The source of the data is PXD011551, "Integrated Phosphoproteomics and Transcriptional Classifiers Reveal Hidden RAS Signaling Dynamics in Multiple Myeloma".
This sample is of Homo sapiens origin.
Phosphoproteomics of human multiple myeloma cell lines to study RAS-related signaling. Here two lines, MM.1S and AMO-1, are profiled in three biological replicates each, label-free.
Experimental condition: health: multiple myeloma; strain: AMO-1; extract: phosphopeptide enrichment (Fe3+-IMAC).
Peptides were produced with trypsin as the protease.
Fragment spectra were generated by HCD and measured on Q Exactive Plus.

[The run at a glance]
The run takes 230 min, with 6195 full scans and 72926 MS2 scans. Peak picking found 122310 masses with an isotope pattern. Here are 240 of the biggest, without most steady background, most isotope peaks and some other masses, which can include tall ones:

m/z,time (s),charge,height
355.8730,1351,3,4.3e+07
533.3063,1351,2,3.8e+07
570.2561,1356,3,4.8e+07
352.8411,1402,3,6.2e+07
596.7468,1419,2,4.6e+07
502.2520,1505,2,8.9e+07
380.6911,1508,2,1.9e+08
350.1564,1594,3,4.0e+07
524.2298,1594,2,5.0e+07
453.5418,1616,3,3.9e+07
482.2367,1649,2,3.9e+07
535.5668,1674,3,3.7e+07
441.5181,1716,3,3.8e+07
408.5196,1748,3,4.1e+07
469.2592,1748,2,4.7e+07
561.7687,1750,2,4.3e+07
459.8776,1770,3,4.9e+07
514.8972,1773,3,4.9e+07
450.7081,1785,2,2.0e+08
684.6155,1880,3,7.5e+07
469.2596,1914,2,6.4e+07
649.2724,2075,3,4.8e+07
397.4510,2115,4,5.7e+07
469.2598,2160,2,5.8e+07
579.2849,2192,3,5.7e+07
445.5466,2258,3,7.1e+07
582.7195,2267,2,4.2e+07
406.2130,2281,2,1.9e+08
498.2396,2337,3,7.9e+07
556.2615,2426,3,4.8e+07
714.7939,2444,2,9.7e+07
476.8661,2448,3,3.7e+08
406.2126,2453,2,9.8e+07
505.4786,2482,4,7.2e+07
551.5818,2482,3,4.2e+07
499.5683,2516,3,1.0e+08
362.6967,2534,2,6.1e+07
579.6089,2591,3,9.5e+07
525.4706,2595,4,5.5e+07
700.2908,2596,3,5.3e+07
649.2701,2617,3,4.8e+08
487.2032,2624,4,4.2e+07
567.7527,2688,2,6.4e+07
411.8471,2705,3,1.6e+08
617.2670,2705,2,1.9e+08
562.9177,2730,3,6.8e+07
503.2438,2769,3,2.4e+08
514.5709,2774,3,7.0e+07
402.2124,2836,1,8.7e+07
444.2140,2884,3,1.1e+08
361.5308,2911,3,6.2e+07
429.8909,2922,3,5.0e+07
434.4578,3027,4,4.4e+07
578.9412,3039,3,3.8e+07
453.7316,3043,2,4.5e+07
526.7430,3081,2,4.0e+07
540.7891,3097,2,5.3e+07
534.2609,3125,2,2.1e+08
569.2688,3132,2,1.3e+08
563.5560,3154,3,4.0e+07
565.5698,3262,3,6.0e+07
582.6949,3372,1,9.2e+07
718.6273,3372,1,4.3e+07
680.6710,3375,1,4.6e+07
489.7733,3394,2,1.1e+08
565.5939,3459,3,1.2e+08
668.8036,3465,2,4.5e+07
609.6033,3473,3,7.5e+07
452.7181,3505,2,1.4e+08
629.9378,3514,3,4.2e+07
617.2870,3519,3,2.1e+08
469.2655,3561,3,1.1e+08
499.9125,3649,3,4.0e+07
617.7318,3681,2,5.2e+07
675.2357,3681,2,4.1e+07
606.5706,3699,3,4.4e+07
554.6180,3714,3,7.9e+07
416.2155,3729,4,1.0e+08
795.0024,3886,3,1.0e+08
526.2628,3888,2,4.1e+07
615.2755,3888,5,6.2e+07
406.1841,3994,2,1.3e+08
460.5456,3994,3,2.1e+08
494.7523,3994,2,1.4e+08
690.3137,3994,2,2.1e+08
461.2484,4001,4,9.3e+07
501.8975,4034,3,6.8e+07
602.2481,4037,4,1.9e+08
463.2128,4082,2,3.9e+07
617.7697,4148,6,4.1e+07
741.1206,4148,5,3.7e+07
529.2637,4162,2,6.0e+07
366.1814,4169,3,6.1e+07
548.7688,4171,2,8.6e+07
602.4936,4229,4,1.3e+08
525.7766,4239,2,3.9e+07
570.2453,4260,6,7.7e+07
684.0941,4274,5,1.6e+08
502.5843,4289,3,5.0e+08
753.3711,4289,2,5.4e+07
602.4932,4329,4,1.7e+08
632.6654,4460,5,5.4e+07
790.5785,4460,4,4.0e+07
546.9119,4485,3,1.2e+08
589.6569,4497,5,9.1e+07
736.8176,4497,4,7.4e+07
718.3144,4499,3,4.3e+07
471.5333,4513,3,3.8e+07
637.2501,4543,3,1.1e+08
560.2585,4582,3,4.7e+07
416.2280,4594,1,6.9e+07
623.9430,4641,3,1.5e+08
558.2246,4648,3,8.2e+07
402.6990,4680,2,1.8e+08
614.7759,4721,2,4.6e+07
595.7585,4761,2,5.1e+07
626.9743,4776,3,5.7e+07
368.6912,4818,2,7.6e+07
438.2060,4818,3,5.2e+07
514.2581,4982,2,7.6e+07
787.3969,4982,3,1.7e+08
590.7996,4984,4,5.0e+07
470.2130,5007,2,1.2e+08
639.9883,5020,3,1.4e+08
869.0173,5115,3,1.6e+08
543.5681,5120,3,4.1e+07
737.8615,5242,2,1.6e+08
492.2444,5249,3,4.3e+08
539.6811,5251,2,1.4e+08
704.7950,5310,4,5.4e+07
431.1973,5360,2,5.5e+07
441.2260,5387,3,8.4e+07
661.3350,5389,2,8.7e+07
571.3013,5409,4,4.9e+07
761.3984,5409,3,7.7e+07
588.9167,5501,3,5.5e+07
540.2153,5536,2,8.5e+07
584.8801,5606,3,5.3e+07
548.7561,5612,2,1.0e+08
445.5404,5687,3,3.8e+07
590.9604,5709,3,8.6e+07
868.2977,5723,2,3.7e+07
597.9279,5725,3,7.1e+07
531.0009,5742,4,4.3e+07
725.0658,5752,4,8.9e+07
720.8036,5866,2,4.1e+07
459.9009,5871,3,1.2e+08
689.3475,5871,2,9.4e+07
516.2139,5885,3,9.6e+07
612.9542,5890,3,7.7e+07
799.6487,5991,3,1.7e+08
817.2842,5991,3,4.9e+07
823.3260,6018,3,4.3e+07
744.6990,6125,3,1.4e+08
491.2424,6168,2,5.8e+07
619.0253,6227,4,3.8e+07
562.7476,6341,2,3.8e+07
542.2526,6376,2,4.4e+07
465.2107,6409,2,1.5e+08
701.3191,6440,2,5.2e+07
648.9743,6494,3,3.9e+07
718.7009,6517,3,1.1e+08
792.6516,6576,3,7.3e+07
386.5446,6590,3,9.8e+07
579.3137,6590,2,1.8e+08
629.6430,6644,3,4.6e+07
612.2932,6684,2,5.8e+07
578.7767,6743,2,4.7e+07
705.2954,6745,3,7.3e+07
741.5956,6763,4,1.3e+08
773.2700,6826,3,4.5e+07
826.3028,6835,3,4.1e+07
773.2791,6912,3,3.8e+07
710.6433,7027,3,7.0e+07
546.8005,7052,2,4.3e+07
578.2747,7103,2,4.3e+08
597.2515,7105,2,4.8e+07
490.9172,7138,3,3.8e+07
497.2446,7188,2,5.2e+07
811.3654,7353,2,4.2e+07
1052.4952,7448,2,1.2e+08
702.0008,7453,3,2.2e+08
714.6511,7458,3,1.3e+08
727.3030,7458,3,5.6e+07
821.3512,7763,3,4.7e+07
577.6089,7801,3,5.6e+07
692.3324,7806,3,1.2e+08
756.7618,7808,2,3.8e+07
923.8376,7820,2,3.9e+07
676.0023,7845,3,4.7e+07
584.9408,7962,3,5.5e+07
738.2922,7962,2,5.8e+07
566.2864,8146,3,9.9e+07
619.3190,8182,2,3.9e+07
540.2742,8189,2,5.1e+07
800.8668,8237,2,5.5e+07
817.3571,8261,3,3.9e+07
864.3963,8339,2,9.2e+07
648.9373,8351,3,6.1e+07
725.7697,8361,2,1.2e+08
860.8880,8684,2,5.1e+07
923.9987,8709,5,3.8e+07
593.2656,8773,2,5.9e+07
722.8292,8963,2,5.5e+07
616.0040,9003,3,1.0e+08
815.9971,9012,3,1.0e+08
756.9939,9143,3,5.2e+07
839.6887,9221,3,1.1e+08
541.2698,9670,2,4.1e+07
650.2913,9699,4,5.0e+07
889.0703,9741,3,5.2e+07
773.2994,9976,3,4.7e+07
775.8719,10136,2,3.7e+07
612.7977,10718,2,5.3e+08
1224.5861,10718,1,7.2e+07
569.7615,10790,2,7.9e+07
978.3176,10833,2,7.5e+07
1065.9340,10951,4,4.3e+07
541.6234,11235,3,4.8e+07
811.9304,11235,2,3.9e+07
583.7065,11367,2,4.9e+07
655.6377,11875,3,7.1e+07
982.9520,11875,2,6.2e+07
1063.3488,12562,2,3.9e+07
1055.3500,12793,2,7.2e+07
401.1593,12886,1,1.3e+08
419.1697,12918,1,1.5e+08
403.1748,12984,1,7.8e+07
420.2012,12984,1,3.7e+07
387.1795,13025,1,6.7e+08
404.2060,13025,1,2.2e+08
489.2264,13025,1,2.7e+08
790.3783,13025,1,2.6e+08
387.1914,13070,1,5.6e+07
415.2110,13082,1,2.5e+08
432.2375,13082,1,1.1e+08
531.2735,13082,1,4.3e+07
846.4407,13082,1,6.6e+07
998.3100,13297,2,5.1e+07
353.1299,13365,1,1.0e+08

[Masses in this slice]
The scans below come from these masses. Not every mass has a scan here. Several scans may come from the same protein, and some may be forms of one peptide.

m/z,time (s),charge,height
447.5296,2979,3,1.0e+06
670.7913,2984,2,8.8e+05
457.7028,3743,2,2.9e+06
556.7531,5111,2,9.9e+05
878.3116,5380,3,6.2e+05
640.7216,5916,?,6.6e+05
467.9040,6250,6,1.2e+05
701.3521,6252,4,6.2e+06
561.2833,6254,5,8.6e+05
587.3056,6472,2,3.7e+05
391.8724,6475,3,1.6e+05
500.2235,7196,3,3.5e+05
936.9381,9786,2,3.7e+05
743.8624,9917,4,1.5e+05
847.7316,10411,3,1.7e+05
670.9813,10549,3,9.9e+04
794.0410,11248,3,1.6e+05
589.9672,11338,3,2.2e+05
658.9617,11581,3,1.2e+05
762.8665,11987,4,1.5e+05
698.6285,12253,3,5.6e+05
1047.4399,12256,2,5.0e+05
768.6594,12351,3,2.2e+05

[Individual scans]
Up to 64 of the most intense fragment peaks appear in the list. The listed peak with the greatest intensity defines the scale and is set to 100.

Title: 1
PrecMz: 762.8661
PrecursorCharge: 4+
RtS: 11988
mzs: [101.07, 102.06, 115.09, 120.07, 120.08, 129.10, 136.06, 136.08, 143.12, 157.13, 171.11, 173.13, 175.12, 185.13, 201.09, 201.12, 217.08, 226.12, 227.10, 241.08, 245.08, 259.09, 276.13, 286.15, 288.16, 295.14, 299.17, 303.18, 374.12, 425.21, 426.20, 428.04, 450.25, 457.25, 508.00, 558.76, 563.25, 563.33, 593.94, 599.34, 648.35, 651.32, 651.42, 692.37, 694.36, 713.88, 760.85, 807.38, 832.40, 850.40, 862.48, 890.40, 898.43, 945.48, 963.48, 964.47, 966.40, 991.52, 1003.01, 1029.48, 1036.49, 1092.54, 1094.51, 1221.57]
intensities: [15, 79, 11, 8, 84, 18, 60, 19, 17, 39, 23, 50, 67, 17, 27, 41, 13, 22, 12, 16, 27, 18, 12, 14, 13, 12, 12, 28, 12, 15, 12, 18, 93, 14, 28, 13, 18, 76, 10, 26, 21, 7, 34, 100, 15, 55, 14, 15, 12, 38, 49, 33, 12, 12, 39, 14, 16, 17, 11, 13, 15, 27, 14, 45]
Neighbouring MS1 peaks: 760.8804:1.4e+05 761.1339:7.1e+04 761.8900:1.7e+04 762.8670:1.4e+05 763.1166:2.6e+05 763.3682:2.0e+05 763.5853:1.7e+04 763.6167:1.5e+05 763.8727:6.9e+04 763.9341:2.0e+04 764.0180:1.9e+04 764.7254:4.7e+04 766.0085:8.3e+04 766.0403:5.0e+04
Explained peaks: y1 = 175.12, y2 = 303.18, y3 = 450.25, y4 = 563.33, y5 = 692.37, y7 = 862.48, y8 = 991.52, b2 = 201.12, b3 = 288.16, b9 = 966.40, b15^2 = 807.38, y2-17 = 286.15, b17-18^2 = 898.43, a2 = 173.13, int. DEE = 374.12, int. PQAQ = 425.21, int. PPRPAE = 648.35, immonium Q = 101.07, immonium E = 102.06, immonium F = 120.08
Shortlist:
- SLSSS[Phospho]PQAQPPRPAELSDEEVAELFQR	likely, 70%
- SLSS[Phospho]SPQAQPPRPAELSDEEVAELFQR	unlikely, 15%
- none of these	unlikely, 15%
From: GRIP1-associated protein 1 (GRIPAP1, Q4V328)

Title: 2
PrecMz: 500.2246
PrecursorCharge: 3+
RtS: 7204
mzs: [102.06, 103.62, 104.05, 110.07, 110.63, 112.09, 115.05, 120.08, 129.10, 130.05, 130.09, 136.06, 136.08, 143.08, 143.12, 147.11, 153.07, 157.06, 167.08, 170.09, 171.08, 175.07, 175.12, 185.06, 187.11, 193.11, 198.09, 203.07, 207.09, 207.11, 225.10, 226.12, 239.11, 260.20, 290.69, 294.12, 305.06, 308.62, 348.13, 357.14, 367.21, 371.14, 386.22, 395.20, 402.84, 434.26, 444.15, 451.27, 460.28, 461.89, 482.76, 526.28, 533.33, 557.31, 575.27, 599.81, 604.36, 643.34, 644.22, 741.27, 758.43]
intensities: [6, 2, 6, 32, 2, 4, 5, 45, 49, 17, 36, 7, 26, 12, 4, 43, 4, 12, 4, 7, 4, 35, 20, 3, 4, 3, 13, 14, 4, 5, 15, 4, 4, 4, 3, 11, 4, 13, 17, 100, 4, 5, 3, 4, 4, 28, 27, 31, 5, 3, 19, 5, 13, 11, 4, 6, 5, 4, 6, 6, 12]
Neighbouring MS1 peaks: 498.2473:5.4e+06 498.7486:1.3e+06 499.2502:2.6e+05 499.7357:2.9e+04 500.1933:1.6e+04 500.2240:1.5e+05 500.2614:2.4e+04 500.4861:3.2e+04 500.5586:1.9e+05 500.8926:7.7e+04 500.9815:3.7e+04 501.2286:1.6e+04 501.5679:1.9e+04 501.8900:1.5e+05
Explained peaks: y1 = 147.11, y2 = 260.20, y4 = 434.26, y5 = 533.33, y6 = 604.36, y8 = 758.43, y11^2 = 575.27, b2 = 203.07, y1-18 = 129.10, y1-17 = 130.09, y10-98^2 = 482.76, y11-98^2 = 526.28, y12-98^2 = 599.81, b2-18 = 185.06, a2 = 175.07, int. PGA = 226.12, immonium H = 110.07, immonium F = 120.08
Shortlist:
- DSFSHS[Phospho]PGAVSSLK	confident, 98%
From: WD repeat and coiled-coil-containing protein (WDCP, Q9H6R7)

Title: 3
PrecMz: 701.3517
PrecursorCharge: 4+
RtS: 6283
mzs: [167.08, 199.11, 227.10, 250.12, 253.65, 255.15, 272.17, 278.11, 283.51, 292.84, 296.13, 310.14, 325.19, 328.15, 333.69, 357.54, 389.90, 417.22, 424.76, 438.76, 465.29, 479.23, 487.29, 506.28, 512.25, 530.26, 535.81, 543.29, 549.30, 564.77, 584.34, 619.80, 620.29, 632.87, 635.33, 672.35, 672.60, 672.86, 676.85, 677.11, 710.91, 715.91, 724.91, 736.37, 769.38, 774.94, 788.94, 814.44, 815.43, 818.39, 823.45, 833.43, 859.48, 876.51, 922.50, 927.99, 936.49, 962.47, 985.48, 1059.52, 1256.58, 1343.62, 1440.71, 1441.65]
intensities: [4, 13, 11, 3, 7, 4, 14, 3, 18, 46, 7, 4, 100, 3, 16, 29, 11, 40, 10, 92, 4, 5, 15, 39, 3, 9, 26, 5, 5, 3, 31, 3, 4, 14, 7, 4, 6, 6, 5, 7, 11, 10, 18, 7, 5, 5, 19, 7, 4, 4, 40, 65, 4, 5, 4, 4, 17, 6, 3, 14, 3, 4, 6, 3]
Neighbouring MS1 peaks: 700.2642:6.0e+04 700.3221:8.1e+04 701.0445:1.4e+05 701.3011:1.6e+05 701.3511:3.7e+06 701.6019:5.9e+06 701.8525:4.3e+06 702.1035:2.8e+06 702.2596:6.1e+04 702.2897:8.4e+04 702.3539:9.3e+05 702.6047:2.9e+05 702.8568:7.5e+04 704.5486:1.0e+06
Explained peaks: y2 = 272.17, y4 = 506.28, y4^2 = 253.65, y5 = 635.33, y6 = 736.37, y7 = 833.43, y7^2 = 417.22, y8 = 962.47, y9 = 1059.52, y9^2 = 530.26, b6^2 = 333.69, b7^3 = 255.15, b8 = 876.51, b8^2 = 438.76, b8^3 = 292.84, b9^2 = 487.29, b9^3 = 325.19, b10^2 = 535.81, b10^3 = 357.54, b11^2 = 584.34, b11^3 = 389.90, b12^2 = 632.87, b14^2 = 724.91, b15^2 = 788.94, b18^2 = 985.48, y10-98^2 = 564.77, y14-98^2 = 769.38, b8-17 = 859.48, b14-18^2 = 715.91, b16-98^2 = 823.45, b18-98^2 = 936.49, p-98^4 = 676.85, int. PT = 199.11, int. PE = 227.10, int. EPT-18 = 310.14, int. EPT = 328.15, p-98^4 13C = 677.11
Shortlist:
- RRPGAQPLPPPPPSQS[Phospho]PEPTEPHPR	confident, 99%
From: Methyl-CpG-binding domain protein 1 (MBD1, Q9UIS9)

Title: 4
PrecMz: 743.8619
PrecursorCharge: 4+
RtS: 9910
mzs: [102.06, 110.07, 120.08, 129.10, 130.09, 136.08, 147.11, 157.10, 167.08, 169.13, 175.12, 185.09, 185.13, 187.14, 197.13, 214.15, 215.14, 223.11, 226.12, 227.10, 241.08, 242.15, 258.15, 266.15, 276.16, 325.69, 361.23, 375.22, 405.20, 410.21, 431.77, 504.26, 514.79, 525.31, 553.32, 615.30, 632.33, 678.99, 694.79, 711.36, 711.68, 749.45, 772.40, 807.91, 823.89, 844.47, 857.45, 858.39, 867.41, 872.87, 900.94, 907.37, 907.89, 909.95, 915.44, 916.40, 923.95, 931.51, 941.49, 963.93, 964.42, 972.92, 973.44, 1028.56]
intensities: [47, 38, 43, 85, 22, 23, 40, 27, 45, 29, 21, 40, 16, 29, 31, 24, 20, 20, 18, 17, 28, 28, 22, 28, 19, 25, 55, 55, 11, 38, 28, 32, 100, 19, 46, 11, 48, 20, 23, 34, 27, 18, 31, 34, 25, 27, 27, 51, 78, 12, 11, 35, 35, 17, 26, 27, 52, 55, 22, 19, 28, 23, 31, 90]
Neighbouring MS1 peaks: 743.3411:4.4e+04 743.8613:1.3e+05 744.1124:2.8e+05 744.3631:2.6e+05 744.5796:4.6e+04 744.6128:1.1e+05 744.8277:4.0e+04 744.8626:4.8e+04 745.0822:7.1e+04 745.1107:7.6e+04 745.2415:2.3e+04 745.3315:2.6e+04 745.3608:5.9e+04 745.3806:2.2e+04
Explained peaks: y1 = 147.11, y2 = 276.16, y3 = 405.20, y4 = 504.26, y5 = 632.33, y7 = 844.47, y8 = 931.51, y9 = 1028.56, y9^2 = 514.79, b15^2 = 872.87, b16^2 = 916.40, b17^2 = 972.92, y1-18 = 129.10, y1-17 = 130.09, y2-18 = 258.15, y5-17 = 615.30, b6-98 = 553.32, b7-98^2 = 325.69, b8-98 = 749.45, b8-98^2 = 375.22, b9-98^2 = 431.77, b15-98^2 = 823.89, b16-98^2 = 867.41, b16-18^2 = 907.37, b16-17^2 = 907.89, b17-98^2 = 923.95, b17-18^2 = 963.93, b17-17^2 = 964.42, int. PS-28 = 157.10, int. PS-18 = 167.08, int. PV-28 = 169.13, int. PS = 185.09, int. PV = 197.13, int. LQ-28 = 214.15, int. LQ = 242.15, immonium E = 102.06, immonium H = 110.07
Shortlist:
- RKGAAS[Phospho]PVLQEDHC[Carbamidomethyl]DSLPSVLQVEEK	confident, 99%
From: Junction-mediating and -regulatory protein (JMY, Q8N9B5)

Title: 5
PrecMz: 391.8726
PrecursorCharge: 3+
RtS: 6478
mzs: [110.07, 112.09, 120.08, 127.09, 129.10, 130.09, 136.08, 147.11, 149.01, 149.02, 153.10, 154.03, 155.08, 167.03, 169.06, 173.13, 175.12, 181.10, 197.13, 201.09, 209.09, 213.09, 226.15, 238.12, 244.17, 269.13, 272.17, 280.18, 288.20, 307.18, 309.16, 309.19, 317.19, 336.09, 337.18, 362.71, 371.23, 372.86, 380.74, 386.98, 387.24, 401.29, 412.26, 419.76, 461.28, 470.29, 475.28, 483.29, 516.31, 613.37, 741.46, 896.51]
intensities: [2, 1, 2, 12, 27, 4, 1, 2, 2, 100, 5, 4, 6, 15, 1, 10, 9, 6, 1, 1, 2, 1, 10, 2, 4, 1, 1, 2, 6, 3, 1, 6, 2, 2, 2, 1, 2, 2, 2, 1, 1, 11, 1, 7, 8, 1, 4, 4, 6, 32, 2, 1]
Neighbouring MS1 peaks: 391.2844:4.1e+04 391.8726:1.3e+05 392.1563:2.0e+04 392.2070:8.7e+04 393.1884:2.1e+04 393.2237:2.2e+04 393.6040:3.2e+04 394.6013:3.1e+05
Explained peaks: y1 = 175.12, y2 = 288.20, y3 = 401.29, y4 = 516.31, y5 = 613.37, y5^2 = 307.18, y6 = 741.46, y6^2 = 371.23, y7^2 = 419.76, y7^3 = 280.18, y9^3 = 372.86, b2 = 155.08, b3 = 336.09, y8-98^2 = 461.28, b3-98 = 238.12, a2 = 127.09, immonium R-17 = 112.09
Shortlist:
- GPT[Phospho]PKPDLLR	confident, 99%
From: Little elongation complex subunit 1 (ICE1, Q9Y2F5)

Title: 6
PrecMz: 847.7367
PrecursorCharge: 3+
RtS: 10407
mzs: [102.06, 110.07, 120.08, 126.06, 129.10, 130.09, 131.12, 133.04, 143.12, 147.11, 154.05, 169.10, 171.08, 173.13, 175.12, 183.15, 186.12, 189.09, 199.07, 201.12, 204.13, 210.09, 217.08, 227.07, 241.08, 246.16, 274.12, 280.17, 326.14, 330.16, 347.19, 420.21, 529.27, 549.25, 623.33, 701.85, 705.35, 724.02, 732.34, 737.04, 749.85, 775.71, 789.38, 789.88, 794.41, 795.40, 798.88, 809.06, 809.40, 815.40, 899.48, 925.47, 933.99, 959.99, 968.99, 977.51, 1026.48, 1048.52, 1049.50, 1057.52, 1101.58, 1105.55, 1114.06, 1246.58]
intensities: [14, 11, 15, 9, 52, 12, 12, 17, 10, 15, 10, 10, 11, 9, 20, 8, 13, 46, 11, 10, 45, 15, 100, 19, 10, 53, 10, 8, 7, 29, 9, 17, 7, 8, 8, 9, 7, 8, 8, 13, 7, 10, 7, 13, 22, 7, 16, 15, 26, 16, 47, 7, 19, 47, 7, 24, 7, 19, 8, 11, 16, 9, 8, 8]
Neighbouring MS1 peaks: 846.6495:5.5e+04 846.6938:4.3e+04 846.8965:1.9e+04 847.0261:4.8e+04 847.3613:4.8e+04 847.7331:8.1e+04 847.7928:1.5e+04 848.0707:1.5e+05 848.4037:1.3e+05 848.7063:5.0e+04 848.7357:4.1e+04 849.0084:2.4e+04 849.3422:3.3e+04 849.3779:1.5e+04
Explained peaks: y1 = 147.11, y2 = 204.13, y4 = 420.21, y5 = 549.25, y11 = 1246.58, y12^2 = 701.85, y14^2 = 794.41, y16^2 = 899.48, y18^2 = 1026.48, b2 = 217.08, b3 = 330.16, y1-18 = 129.10, y1-17 = 130.09, y2-18 = 186.12, y17-98^2 = 933.99, y18-98^2 = 977.51, y19-98^2 = 1057.52, y20-98^2 = 1114.06, b2-18 = 199.07, a2 = 189.09, int. LC[Carbamidomethyl] = 274.12, immonium E = 102.06, immonium C(cam) = 133.04
Shortlist:
- SELC[Carbamidomethyl]SS[Phospho]PLGKRPLNELMESEGK	probable, 90%
From: Little elongation complex subunit 1 (ICE1, Q9Y2F5)

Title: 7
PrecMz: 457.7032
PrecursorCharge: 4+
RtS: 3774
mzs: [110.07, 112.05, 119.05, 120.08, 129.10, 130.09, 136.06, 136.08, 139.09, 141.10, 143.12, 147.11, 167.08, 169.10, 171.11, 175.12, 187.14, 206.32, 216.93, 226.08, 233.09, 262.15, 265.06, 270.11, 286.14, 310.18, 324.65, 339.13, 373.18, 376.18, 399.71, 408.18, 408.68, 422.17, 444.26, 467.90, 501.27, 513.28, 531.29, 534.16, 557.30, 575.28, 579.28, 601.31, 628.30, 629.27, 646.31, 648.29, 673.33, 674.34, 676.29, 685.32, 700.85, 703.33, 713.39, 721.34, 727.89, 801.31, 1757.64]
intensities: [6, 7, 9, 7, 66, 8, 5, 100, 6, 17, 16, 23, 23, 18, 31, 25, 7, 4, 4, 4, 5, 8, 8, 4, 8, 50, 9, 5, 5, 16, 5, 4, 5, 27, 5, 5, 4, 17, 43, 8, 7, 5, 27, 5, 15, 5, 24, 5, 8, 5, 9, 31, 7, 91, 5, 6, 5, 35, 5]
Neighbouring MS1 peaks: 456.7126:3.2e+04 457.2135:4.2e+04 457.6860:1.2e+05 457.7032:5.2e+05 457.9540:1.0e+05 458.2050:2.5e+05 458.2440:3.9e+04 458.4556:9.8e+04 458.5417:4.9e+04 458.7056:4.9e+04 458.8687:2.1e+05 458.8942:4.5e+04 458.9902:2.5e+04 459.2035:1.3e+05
Explained peaks: -
Shortlist: none found

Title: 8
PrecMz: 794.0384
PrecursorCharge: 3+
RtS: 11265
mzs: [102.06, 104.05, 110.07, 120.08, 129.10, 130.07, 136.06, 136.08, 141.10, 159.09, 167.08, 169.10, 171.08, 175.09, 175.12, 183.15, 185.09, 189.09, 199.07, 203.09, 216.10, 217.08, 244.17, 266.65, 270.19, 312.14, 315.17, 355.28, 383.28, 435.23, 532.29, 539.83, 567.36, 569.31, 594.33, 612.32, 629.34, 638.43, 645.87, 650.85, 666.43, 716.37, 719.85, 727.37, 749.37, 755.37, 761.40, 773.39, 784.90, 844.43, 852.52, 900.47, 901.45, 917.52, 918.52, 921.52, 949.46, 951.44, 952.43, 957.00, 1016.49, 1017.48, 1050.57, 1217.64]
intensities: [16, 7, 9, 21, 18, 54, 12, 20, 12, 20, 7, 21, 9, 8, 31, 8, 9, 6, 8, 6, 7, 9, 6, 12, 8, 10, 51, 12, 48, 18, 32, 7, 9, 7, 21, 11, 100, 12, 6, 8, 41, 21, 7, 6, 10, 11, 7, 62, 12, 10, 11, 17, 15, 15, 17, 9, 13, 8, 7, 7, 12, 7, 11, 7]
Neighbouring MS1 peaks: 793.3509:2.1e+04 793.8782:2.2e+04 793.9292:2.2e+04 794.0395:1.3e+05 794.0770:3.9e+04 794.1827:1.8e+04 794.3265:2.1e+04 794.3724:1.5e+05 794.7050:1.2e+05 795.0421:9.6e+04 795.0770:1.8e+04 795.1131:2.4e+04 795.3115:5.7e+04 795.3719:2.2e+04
Explained peaks: y1 = 175.12, y3 = 435.23, y4 = 532.29, y4^2 = 266.65, y5 = 629.34, y5^2 = 315.17, y6 = 716.37, y7 = 773.39, y8 = 844.43, y9 = 901.45, y10 = 1016.49, b2 = 270.19, b3 = 383.28, b5 = 567.36, b6 = 666.43, y5-17 = 612.32, b8-98 = 921.52, b9-98 = 1050.57, b10-98^2 = 569.31, b13-98^2 = 719.85, a3 = 355.28, a6 = 638.43, int. PS-18 = 167.08, int. PS = 185.09, int. ES-28 = 189.09, int. ES-18 = 199.07, int. AGS = 216.10, int. ES = 217.08, immonium E = 102.06, immonium Y = 136.08, immonium W = 159.09
Shortlist:
- RLLPSVWS[Phospho]ESEDGAGSPPPYR	probable, 85%
- RLLPSVWSES[Phospho]EDGAGSPPPYR	unlikely, 15%
From: Methyl-CpG-binding domain protein 1 (MBD1, Q9UIS9)

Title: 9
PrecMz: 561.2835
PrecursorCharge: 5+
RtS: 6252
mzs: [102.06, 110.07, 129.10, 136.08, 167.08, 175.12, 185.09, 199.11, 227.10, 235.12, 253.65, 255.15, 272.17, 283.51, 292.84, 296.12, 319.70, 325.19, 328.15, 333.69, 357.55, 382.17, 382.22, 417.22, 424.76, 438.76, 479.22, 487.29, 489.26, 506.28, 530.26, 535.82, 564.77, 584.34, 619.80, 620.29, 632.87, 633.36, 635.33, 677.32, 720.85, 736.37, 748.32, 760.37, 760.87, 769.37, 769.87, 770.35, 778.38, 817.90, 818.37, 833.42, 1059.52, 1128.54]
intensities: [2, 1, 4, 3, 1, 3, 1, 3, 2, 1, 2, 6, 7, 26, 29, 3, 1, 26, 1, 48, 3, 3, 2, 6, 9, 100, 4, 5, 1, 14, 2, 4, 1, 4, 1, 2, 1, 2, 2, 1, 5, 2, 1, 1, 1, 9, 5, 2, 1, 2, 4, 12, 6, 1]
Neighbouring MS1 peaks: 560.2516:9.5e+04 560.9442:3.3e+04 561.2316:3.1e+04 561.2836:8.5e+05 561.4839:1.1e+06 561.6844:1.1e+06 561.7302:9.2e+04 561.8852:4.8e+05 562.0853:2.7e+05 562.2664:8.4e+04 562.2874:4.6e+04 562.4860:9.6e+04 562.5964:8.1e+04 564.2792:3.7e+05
Same neutral mass as scan 3, at another charge. Shared peaks include scan 3's y4, y4^2, y5, y6, y7, y7^2, y9 and y9^2.
Explained peaks: y1 = 175.12, y2 = 272.17, y4 = 506.28, y4^2 = 253.65, y5 = 635.33, y6 = 736.37, y7 = 833.42, y7^2 = 417.22, y9 = 1059.52, y9^2 = 530.26, y14^2 = 818.37, b6^2 = 333.69, b7^2 = 382.22, b7^3 = 255.15, b8^2 = 438.76, b8^3 = 292.84, b9^2 = 487.29, b9^3 = 325.19, b10^2 = 535.82, b10^3 = 357.55, b11^2 = 584.34, b12^2 = 632.87, y4-17 = 489.26, y10-98 = 1128.54, y10-98^2 = 564.77, y13-98^2 = 720.85, y14-98^2 = 769.37, y15-98^2 = 817.90, int. PS-18 = 167.08, int. PS = 185.09, int. PT = 199.11, int. PE = 227.10, int. PH = 235.12, int. EPT = 328.15, immonium E = 102.06, immonium H = 110.07, b12^2 13C = 633.36
Shortlist:
- RRPGAQPLPPPPPSQS[Phospho]PEPTEPHPR	probable, 95%
From: Methyl-CpG-binding domain protein 1 (MBD1, Q9UIS9)

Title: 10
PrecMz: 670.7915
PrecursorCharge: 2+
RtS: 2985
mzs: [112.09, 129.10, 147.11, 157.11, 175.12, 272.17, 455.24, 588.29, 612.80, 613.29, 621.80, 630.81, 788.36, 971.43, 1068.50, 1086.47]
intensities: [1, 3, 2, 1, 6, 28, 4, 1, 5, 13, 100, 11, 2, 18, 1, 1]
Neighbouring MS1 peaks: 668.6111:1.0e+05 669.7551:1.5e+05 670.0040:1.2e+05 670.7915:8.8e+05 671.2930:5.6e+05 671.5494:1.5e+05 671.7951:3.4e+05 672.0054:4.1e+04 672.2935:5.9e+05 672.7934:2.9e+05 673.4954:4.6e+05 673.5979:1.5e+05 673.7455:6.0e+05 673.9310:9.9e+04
Explained peaks: y1 = 175.12, y2 = 272.17, b5 = 588.29, b7 = 788.36, y1-18 = 157.11, y5-98 = 455.24, y11-98 = 1086.47, b10-98 = 971.43, b11-98 = 1068.50, p-98^2 = 621.80, immonium R-17 = 112.09
Shortlist:
- RSSAWAEGGS[Phospho]PR	probable, 90%
From: Junction-mediating and -regulatory protein (JMY, Q8N9B5)

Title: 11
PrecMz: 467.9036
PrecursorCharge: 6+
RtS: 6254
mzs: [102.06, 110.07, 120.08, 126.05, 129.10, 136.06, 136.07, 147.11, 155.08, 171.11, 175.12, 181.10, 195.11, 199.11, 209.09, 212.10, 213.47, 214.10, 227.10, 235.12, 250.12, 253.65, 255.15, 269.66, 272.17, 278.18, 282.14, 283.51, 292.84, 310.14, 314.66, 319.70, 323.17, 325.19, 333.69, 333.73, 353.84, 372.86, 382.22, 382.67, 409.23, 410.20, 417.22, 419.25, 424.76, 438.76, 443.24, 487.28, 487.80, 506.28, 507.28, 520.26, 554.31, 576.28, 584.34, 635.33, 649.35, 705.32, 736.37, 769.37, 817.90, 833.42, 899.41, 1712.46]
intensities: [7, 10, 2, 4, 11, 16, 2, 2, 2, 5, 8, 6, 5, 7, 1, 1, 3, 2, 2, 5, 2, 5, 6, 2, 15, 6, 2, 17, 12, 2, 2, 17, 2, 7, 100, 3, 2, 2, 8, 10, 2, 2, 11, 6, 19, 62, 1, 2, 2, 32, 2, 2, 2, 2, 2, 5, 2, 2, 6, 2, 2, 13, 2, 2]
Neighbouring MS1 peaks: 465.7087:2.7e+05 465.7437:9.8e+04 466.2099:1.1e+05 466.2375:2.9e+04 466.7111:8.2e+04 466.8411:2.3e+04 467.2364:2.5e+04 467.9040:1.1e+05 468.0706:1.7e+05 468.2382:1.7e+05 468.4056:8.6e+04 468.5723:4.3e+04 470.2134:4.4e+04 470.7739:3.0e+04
Same neutral mass as scan 3, in a different charge state and at about the same time. Shared peaks include that scan's b11^2, y2, y4, y4^2, y5, y6, y7 and y7^2.
Explained peaks: y1 = 175.12, y2 = 272.17, y3 = 409.23, y4 = 506.28, y4^2 = 253.65, y5 = 635.33, y6 = 736.37, y7 = 833.42, y7^2 = 417.22, y9^3 = 353.84, b5^2 = 269.66, b6^2 = 333.69, b7^2 = 382.22, b7^3 = 255.15, b8^2 = 438.76, b8^3 = 292.84, b9^2 = 487.28, b9^3 = 325.19, b11^2 = 584.34, y14-98^2 = 769.37, y15-98^2 = 817.90, b6-17 = 649.35, int. PG = 155.08, int. PT-28 = 171.11, int. PT-18 = 181.10, int. PP = 195.11, int. PT = 199.11, int. PE-18 = 209.09, int. PE = 227.10, int. PH = 235.12, int. PPS = 282.14, int. PPSQ = 410.20, immonium E = 102.06, immonium H = 110.07
Shortlist:
- RRPGAQPLPPPPPSQS[Phospho]PEPTEPHPR	likely, 80%
- RRPGAQPLPPPPPS[Phospho]QSPEPTEPHPR	unlikely, 15%
From: Methyl-CpG-binding domain protein 1 (MBD1, Q9UIS9)

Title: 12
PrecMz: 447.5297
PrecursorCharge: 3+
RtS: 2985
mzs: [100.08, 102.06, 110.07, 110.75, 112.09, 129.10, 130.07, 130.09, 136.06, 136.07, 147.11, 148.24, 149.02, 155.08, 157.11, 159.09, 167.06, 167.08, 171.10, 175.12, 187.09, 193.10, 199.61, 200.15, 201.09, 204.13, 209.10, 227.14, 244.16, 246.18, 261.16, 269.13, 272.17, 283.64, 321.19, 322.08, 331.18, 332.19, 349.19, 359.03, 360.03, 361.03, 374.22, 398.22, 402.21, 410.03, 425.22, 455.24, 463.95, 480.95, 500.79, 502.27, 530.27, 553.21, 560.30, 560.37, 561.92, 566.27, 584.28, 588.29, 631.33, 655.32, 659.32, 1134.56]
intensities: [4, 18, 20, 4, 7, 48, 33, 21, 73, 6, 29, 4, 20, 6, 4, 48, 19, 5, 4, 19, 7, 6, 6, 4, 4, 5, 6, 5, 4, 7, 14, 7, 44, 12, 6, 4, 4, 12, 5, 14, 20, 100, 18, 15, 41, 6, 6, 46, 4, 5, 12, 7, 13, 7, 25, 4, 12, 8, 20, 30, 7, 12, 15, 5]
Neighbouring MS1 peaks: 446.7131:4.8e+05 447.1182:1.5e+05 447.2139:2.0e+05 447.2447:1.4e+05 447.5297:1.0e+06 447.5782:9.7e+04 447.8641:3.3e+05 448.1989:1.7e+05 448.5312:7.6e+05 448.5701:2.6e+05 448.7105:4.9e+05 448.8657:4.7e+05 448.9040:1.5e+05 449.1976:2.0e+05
Same neutral mass as scan 10, in a different charge state and at about the same time. The peaks in common include that scan's b5, y1 and y2.
Explained peaks: y1 = 175.12, y2 = 272.17, y5 = 553.21, b3 = 331.18, b4 = 402.21, b5 = 588.29, b6 = 659.32, y1-18 = 157.11, y3-98^2 = 171.10, y4-98 = 398.22, y4-98^2 = 199.61, y5-98 = 455.24, y6-98 = 584.28, y7-98 = 655.32, b4-17^2 = 193.10, a4 = 374.22, a5 = 560.30, a6 = 631.33, int. GS[Phospho]P = 322.08, immonium E = 102.06, immonium R-17 = 112.09, immonium W = 159.09
Shortlist:
- RSSAWAEGGS[Phospho]PR	confident, 99%
From: Junction-mediating and -regulatory protein (JMY, Q8N9B5)

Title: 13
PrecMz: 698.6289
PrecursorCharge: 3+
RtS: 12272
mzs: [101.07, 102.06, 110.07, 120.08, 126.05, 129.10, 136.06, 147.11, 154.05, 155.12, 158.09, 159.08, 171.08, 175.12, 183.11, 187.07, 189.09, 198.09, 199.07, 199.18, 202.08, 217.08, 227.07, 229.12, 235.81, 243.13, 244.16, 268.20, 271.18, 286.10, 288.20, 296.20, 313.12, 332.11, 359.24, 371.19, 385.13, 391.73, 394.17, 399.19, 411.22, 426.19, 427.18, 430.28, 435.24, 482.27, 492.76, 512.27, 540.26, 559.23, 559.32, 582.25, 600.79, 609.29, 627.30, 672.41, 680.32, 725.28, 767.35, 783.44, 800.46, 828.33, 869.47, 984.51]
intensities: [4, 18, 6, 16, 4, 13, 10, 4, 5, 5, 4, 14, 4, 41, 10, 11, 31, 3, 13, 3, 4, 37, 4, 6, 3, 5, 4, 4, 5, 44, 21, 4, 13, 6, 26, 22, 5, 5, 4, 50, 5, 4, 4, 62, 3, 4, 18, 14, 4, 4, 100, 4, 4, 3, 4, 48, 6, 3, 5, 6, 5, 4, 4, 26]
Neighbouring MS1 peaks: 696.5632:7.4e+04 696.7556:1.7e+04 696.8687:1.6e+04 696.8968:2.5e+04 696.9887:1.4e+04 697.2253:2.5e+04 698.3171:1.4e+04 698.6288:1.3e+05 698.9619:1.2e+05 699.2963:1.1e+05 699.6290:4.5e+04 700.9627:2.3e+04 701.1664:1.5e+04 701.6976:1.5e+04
Explained peaks: y1 = 175.12, y2 = 288.20, y3 = 359.24, y4 = 430.28, y5 = 559.32, y6 = 672.41, y7 = 800.46, b2 = 217.08, b6 = 725.28, y1-17 = 158.09, y2-17 = 271.18, y7-17 = 783.44, y7-18^2 = 391.73, y8-98^2 = 435.24, y9-98 = 984.51, y9-98^2 = 492.76, y11-98^2 = 600.79, b2-18 = 199.07, b3-98 = 286.10, b4-98 = 399.19, b5-98 = 512.27, b6-98 = 627.30, a2 = 189.09, int. AS = 159.08, int. DA = 187.07, int. ID = 229.12, int. LE = 243.13, int. SED = 332.11, int. QLE = 371.19, int. S[Phospho]LI = 394.17, immonium Q = 101.07, immonium E = 102.06
Shortlist:
- SES[Phospho]LIDASEDS[Phospho]QLEAAIR	probable, 85%
- S[Phospho]ESLIDASEDS[Phospho]QLEAAIR	unlikely, 10%
From: UBX domain-containing protein 7 (UBXN7, O94888)

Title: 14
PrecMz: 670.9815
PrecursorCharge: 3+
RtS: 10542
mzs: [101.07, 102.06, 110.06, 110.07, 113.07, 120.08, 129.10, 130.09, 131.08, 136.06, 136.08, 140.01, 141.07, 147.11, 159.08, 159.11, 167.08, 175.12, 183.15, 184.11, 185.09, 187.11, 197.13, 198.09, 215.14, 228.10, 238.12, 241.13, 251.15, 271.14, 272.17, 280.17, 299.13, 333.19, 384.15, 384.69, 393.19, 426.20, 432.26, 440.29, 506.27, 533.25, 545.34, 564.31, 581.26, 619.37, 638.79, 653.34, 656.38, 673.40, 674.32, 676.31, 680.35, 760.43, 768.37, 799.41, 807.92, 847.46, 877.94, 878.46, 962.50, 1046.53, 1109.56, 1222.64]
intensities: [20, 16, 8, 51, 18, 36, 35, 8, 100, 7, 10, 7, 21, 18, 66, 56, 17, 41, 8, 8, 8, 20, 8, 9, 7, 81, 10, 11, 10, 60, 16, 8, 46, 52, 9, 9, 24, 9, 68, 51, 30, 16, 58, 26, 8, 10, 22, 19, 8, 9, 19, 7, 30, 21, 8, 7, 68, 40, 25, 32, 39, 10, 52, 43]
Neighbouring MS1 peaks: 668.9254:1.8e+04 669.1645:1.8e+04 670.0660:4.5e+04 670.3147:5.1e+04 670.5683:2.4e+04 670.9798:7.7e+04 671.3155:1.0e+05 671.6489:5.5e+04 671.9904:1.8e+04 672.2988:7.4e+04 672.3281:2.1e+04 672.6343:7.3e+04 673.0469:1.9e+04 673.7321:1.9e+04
Explained peaks: y1 = 175.12, y3 = 333.19, y4 = 432.26, y5 = 545.34, y6 = 673.40, y7 = 760.43, y8 = 847.46, y9 = 962.50, y10 = 1109.56, y11 = 1222.64, y12^2 = 680.35, y15^2 = 807.92, b2 = 159.08, y6-17 = 656.38, y17-98^2 = 877.94, b2-18 = 141.07, b3-98 = 228.10, b4-98 = 299.13, a2 = 131.08, int. VS-28 = 159.11, int. PS-18 = 167.08, int. PS = 185.09, int. VS = 187.11, int. HL = 251.15, int. PSAH = 393.19, int. PSAHL = 506.27, int. PSAHLF = 653.34, immonium Q = 101.07, immonium H = 110.07, immonium F = 120.08
Shortlist:
- SAS[Phospho]APSAHLFDSSQLVSAR	probable, 95%
From: Junction-mediating and -regulatory protein (JMY, Q8N9B5)

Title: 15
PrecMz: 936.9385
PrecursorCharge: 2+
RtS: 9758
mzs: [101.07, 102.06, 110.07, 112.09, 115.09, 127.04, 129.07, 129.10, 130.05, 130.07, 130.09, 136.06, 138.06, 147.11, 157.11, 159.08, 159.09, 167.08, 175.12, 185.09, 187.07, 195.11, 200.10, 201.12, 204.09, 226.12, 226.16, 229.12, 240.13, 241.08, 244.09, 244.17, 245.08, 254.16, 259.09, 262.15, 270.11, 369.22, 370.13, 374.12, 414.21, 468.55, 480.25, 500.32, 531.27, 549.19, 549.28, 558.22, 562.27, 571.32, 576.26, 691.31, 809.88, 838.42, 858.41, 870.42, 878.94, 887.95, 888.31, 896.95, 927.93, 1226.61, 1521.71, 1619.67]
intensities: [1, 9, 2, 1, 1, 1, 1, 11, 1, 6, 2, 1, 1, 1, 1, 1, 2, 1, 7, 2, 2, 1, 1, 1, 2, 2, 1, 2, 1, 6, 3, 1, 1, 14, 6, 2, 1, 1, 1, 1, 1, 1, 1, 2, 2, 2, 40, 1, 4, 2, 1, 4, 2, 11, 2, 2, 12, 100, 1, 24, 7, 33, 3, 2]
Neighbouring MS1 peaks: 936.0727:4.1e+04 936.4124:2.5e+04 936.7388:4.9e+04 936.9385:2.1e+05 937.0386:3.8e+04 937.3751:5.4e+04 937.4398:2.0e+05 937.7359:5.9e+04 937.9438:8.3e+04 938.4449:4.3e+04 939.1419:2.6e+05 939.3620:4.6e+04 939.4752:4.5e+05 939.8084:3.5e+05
Explained peaks: y1 = 175.12, y2 = 262.15, y4 = 562.27, y5 = 691.31, y10 = 1226.61, b2 = 254.16, b4 = 480.25, y1-18 = 157.11, b5-98 = 549.28, p-98^2 = 887.95, p-18^2 = 927.93, int. PP = 195.11, int. VE-28 = 201.12, int. VE = 229.12, int. EE-18 = 241.08, int. EE = 259.09, immonium E = 102.06, immonium R-17 = 112.09, immonium W = 159.09
Shortlist:
- RPPES[Phospho]PPIVEEWNSR	confident, 99%
From: RNA guanine-N7 methyltransferase activating subunit (RAMAC, Q9BTL3) (or a close relative)

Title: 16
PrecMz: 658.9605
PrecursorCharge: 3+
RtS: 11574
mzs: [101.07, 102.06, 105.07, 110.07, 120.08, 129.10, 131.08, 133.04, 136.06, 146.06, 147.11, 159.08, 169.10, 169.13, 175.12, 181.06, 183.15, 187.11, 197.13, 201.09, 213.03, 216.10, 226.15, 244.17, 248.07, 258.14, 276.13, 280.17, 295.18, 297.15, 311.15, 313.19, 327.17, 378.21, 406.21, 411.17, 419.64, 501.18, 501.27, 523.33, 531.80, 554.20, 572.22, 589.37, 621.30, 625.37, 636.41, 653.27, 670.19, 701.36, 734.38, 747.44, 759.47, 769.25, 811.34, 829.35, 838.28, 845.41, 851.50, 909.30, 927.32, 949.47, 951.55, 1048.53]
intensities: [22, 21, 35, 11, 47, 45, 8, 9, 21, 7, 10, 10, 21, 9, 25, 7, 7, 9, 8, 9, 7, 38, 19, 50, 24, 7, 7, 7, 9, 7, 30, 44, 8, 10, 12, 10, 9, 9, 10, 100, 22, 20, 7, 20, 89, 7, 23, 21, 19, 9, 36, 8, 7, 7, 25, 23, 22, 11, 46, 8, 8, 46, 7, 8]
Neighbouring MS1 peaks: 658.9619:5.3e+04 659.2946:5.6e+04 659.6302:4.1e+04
Explained peaks: y1 = 147.11, y2 = 244.17, y3 = 411.17, y5 = 621.30, y5^2 = 311.15, y6 = 734.38, y8 = 949.47, y9 = 1048.53, b2 = 248.07, b6 = 670.19, b7 = 769.25, b9 = 927.32, y1-18 = 129.10, y2-18 = 226.15, y3-98 = 313.19, y5-98 = 523.33, y6-98 = 636.41, y7-17 = 845.41, y8-98 = 851.50, b5-98 = 501.18, b6-98 = 572.22, b8-18 = 838.28, b9-98 = 829.35, b9-18 = 909.30, int. SA-28 = 131.08, int. SA = 159.08, int. PA = 169.10, int. VS = 187.11, int. SQ = 216.10, int. AVS = 258.14, immonium Q = 101.07, immonium C(cam) = 133.04
Shortlist:
- SC[Carbamidomethyl]SS[Phospho]PAVSAVSQLPLS[Phospho]PK	likely, 75%
- SC[Carbamidomethyl]S[Phospho]SPAVSAVSQLPLS[Phospho]PK	unlikely, 20%
From: Little elongation complex subunit 1 (ICE1, Q9Y2F5)

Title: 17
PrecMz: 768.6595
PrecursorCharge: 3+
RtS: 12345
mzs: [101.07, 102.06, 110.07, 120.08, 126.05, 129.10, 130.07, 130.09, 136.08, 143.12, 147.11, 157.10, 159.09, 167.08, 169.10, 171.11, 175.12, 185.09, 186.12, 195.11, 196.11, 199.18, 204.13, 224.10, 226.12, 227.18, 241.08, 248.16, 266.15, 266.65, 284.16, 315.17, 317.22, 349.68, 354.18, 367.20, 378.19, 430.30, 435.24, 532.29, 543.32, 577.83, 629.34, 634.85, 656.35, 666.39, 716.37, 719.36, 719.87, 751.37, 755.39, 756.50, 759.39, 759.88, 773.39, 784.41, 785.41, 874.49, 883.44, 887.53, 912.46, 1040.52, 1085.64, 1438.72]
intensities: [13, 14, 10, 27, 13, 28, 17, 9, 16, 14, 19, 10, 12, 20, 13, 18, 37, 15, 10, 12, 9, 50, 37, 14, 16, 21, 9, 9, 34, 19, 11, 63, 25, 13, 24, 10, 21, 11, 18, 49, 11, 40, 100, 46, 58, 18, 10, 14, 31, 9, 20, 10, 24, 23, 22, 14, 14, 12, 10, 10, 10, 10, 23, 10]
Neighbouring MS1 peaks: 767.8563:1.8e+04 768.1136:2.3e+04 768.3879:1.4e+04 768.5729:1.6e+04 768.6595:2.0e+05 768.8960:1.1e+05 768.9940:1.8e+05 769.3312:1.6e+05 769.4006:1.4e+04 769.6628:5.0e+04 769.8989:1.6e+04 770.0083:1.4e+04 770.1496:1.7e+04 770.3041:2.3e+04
Explained peaks: y1 = 175.12, y3 = 435.24, y4 = 532.29, y4^2 = 266.65, y5 = 629.34, y5^2 = 315.17, b2 = 227.18, y6-98^2 = 349.68, y7-98 = 755.39, y7-98^2 = 378.19, y9-98 = 883.44, a2 = 199.18, int. PSV-18 = 266.15, int. PSV = 284.16, immonium E = 102.06, immonium Y = 136.08, immonium W = 159.09
Shortlist:
- LLPSVWSES[Phospho]EDGAGS[Phospho]PPPYR	unlikely, 25%
- LLPSVWS[Phospho]ESEDGAGS[Phospho]PPPYR	unlikely, 15%
- LLPS[Phospho]VWSESEDGAGS[Phospho]PPPYR	unlikely, 15%
- LLPS[Phospho]VWSES[Phospho]EDGAGSPPPYR	unlikely, 15%
- none of these	unlikely, 30%
From: Methyl-CpG-binding domain protein 1 (MBD1, Q9UIS9), if the peptide is right

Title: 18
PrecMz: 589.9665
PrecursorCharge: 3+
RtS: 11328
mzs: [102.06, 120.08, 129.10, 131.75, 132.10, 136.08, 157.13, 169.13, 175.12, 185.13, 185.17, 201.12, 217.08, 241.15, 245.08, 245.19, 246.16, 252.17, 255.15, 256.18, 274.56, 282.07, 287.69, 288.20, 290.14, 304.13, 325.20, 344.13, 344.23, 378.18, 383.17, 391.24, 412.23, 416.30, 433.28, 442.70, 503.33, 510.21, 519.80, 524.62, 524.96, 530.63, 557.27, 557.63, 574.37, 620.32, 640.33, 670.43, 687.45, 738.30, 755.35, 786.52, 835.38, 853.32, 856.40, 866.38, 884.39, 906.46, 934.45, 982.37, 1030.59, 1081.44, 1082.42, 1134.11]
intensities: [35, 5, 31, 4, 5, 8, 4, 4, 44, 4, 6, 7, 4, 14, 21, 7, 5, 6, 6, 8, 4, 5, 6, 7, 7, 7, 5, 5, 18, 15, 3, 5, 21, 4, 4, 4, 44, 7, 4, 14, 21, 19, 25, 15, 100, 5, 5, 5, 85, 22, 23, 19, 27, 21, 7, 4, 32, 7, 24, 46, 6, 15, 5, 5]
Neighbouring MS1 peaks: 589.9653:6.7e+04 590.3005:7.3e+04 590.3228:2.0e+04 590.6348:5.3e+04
Explained peaks: y1 = 175.12, y3 = 416.30, y4 = 503.33, y4^2 = 252.17, y5 = 574.37, y5^2 = 287.69, y6 = 687.45, y6^2 = 344.23, y7 = 786.52, y9 = 1030.59, b2 = 256.18, b4 = 510.21, b5^2 = 304.13, b6 = 738.30, b7 = 853.32, b8 = 982.37, b9 = 1081.44, y6-17 = 670.43, b2-17^2 = 120.08, b3-18 = 325.20, b4-98 = 412.23, b5-98^2 = 255.15, b6-98 = 640.33, b7-98 = 755.35, b7-98^2 = 378.18, b8-98 = 884.39, b8-98^2 = 442.70, int. LA-28 = 157.13, int. LA = 185.13, int. SL = 201.12, int. DE-28 = 217.08, int. DE = 245.08, int. PMD = 344.13, immonium E = 102.06
Shortlist:
- RVSS[Phospho]PMDEVLASLKR	possible, 60%
- RVS[Phospho]SPMDEVLASLKR	possible, 40%
From: Junction-mediating and -regulatory protein (JMY, Q8N9B5)

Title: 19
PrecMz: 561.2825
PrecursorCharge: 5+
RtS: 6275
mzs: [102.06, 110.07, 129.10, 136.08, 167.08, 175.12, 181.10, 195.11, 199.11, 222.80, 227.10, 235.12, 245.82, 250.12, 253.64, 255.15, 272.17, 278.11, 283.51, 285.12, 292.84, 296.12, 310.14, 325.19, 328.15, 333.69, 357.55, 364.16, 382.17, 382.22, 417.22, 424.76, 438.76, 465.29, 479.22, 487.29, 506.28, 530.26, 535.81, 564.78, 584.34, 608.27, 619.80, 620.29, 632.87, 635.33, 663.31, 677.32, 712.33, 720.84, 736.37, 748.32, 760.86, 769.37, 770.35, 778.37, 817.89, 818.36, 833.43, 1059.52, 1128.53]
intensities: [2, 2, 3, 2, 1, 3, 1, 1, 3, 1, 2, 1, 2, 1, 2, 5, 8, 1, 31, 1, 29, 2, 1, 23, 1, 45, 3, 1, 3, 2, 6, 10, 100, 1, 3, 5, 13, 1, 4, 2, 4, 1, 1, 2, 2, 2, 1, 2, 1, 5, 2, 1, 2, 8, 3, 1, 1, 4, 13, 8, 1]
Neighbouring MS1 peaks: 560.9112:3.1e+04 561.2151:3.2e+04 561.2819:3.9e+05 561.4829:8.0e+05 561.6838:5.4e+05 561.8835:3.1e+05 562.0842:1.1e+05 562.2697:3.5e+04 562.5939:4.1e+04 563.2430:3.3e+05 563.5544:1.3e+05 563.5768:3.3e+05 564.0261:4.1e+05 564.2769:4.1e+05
Same neutral mass as scan 3, at another charge and at about the same time. Recurring here: that scan's y2, y4, y4^2, y6, y7, y7^2, y9 and y9^2.
Explained peaks: y1 = 175.12, y2 = 272.17, y4 = 506.28, y4^2 = 253.64, y6 = 736.37, y7 = 833.43, y7^2 = 417.22, y9 = 1059.52, y9^2 = 530.26, y14^2 = 818.36, b6^2 = 333.69, b6^3 = 222.80, b7^2 = 382.22, b7^3 = 255.15, b8^2 = 438.76, b8^3 = 292.84, b9^2 = 487.29, b9^3 = 325.19, b10^2 = 535.81, b10^3 = 357.55, b11^2 = 584.34, b12^2 = 632.87, y10-98 = 1128.53, y10-98^2 = 564.78, y13-98^2 = 720.84, y14-98^2 = 769.37, y15-98^2 = 817.89, int. PT-18 = 181.10, int. PP = 195.11, int. PT = 199.11, int. PE = 227.10, int. PH = 235.12, int. EPT-18 = 310.14, int. EPT = 328.15, int. EPH = 364.16, immonium E = 102.06, immonium H = 110.07
Shortlist:
- RRPGAQPLPPPPPSQS[Phospho]PEPTEPHPR	confident, 98%
From: Methyl-CpG-binding domain protein 1 (MBD1, Q9UIS9)

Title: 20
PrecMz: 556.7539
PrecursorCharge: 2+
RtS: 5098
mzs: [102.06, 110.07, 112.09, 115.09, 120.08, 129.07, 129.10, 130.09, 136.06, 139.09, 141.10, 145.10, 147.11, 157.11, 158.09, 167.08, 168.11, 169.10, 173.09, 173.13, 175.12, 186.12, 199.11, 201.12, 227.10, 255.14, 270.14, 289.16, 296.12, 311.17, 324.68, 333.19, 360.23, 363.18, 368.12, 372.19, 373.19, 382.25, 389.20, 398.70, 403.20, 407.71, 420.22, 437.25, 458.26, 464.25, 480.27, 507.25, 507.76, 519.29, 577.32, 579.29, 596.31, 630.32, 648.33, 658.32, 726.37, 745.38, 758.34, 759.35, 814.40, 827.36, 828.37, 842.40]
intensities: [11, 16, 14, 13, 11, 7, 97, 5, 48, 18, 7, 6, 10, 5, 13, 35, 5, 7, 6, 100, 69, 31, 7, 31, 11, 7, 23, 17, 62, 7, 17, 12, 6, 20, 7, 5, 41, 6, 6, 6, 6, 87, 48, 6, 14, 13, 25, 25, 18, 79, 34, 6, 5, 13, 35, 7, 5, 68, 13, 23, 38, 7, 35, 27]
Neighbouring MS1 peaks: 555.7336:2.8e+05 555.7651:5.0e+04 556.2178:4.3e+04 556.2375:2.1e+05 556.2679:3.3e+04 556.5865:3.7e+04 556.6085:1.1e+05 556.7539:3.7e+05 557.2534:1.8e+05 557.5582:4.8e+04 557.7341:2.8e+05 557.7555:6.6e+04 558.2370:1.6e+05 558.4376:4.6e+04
Explained peaks: y1 = 175.12, y3 = 333.19, y4 = 420.22, y5 = 519.29, y6 = 648.33, y7 = 745.38, y7^2 = 373.19, b2 = 201.12, b3 = 368.12, y1-18 = 157.11, y1-17 = 158.09, y4-17 = 403.20, y6-18 = 630.32, y8-98 = 814.40, y8-98^2 = 407.71, y9-98^2 = 464.25, b3-98 = 270.14, a2 = 173.13, p-98^2 = 507.76, int. PE-28 = 199.11, int. PE = 227.10, immonium E = 102.06, immonium R-17 = 112.09
Shortlist:
- SIS[Phospho]PEVSASR	confident, 99%
From: Little elongation complex subunit 1 (ICE1, Q9Y2F5)

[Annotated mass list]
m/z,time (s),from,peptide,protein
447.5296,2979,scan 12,RSSAWAEGGS[Phospho]PR,JMY
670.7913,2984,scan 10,RSSAWAEGGS[Phospho]PR,JMY
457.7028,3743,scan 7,unassigned,-
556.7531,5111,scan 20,SIS[Phospho]PEVSASR,ICE1
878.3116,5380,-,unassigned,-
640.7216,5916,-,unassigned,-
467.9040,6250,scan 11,RRPGAQPLPPPPPSQS[Phospho]PEPTEPHPR (site uncertain),MBD1
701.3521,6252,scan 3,RRPGAQPLPPPPPSQS[Phospho]PEPTEPHPR,MBD1
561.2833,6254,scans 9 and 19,RRPGAQPLPPPPPSQS[Phospho]PEPTEPHPR,MBD1
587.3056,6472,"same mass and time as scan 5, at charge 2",GPT[Phospho]PKPDLLR,ICE1
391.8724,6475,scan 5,GPT[Phospho]PKPDLLR,ICE1
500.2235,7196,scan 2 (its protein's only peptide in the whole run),DSFSHS[Phospho]PGAVSSLK,WDCP (rests on one peptide)
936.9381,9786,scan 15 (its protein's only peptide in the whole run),RPPES[Phospho]PPIVEEWNSR,RAMAC (or a close relative) (rests on one peptide)
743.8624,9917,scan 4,RKGAAS[Phospho]PVLQEDHC[Carbamidomethyl]DSLPSVLQVEEK,JMY
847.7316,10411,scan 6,SELC[Carbamidomethyl]SS[Phospho]PLGKRPLNELMESEGK,ICE1
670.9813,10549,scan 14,SAS[Phospho]APSAHLFDSSQLVSAR,JMY
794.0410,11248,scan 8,RLLPSVWS[Phospho]ESEDGAGSPPPYR (site uncertain),MBD1
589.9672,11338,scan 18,RVSS[Phospho]PMDEVLASLKR (site uncertain),JMY
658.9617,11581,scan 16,SC[Carbamidomethyl]SS[Phospho]PAVSAVSQLPLS[Phospho]PK (site uncertain),ICE1
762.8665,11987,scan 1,SLSSS[Phospho]PQAQPPRPAELSDEEVAELFQR (site uncertain),GRIPAP1
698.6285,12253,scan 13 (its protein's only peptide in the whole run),SES[Phospho]LIDASEDS[Phospho]QLEAAIR (site uncertain),UBXN7 (rests on one peptide)
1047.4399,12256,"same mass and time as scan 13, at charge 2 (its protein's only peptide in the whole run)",SES[Phospho]LIDASEDS[Phospho]QLEAAIR (site uncertain),UBXN7 (rests on one peptide)
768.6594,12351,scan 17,LLPSVWSES[Phospho]EDGAGS[Phospho]PPPYR (only a guess),"MBD1, if the peptide is right"

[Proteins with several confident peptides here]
- Scans 3, 8, 9, 11 and 19: 2 peptides of Methyl-CpG-binding domain protein 1 (MBD1, Q9UIS9). These scans cover residues 282-306 and 384-404 of its 605 residues. Scan 17 may belong here too.
- Scans 4, 10, 12, 14 and 18: 4 peptides of Junction-mediating and -regulatory protein (JMY, Q8N9B5). These scans cover residues 106-117, 708-733, 854-872 and 886-900 of its 988 residues.
- Scans 5, 6, 16 and 20: 4 peptides of Little elongation complex subunit 1 (ICE1, Q9Y2F5). These scans cover residues 528-549, 830-839, 923-932 and 1888-1905 of its 2266 residues.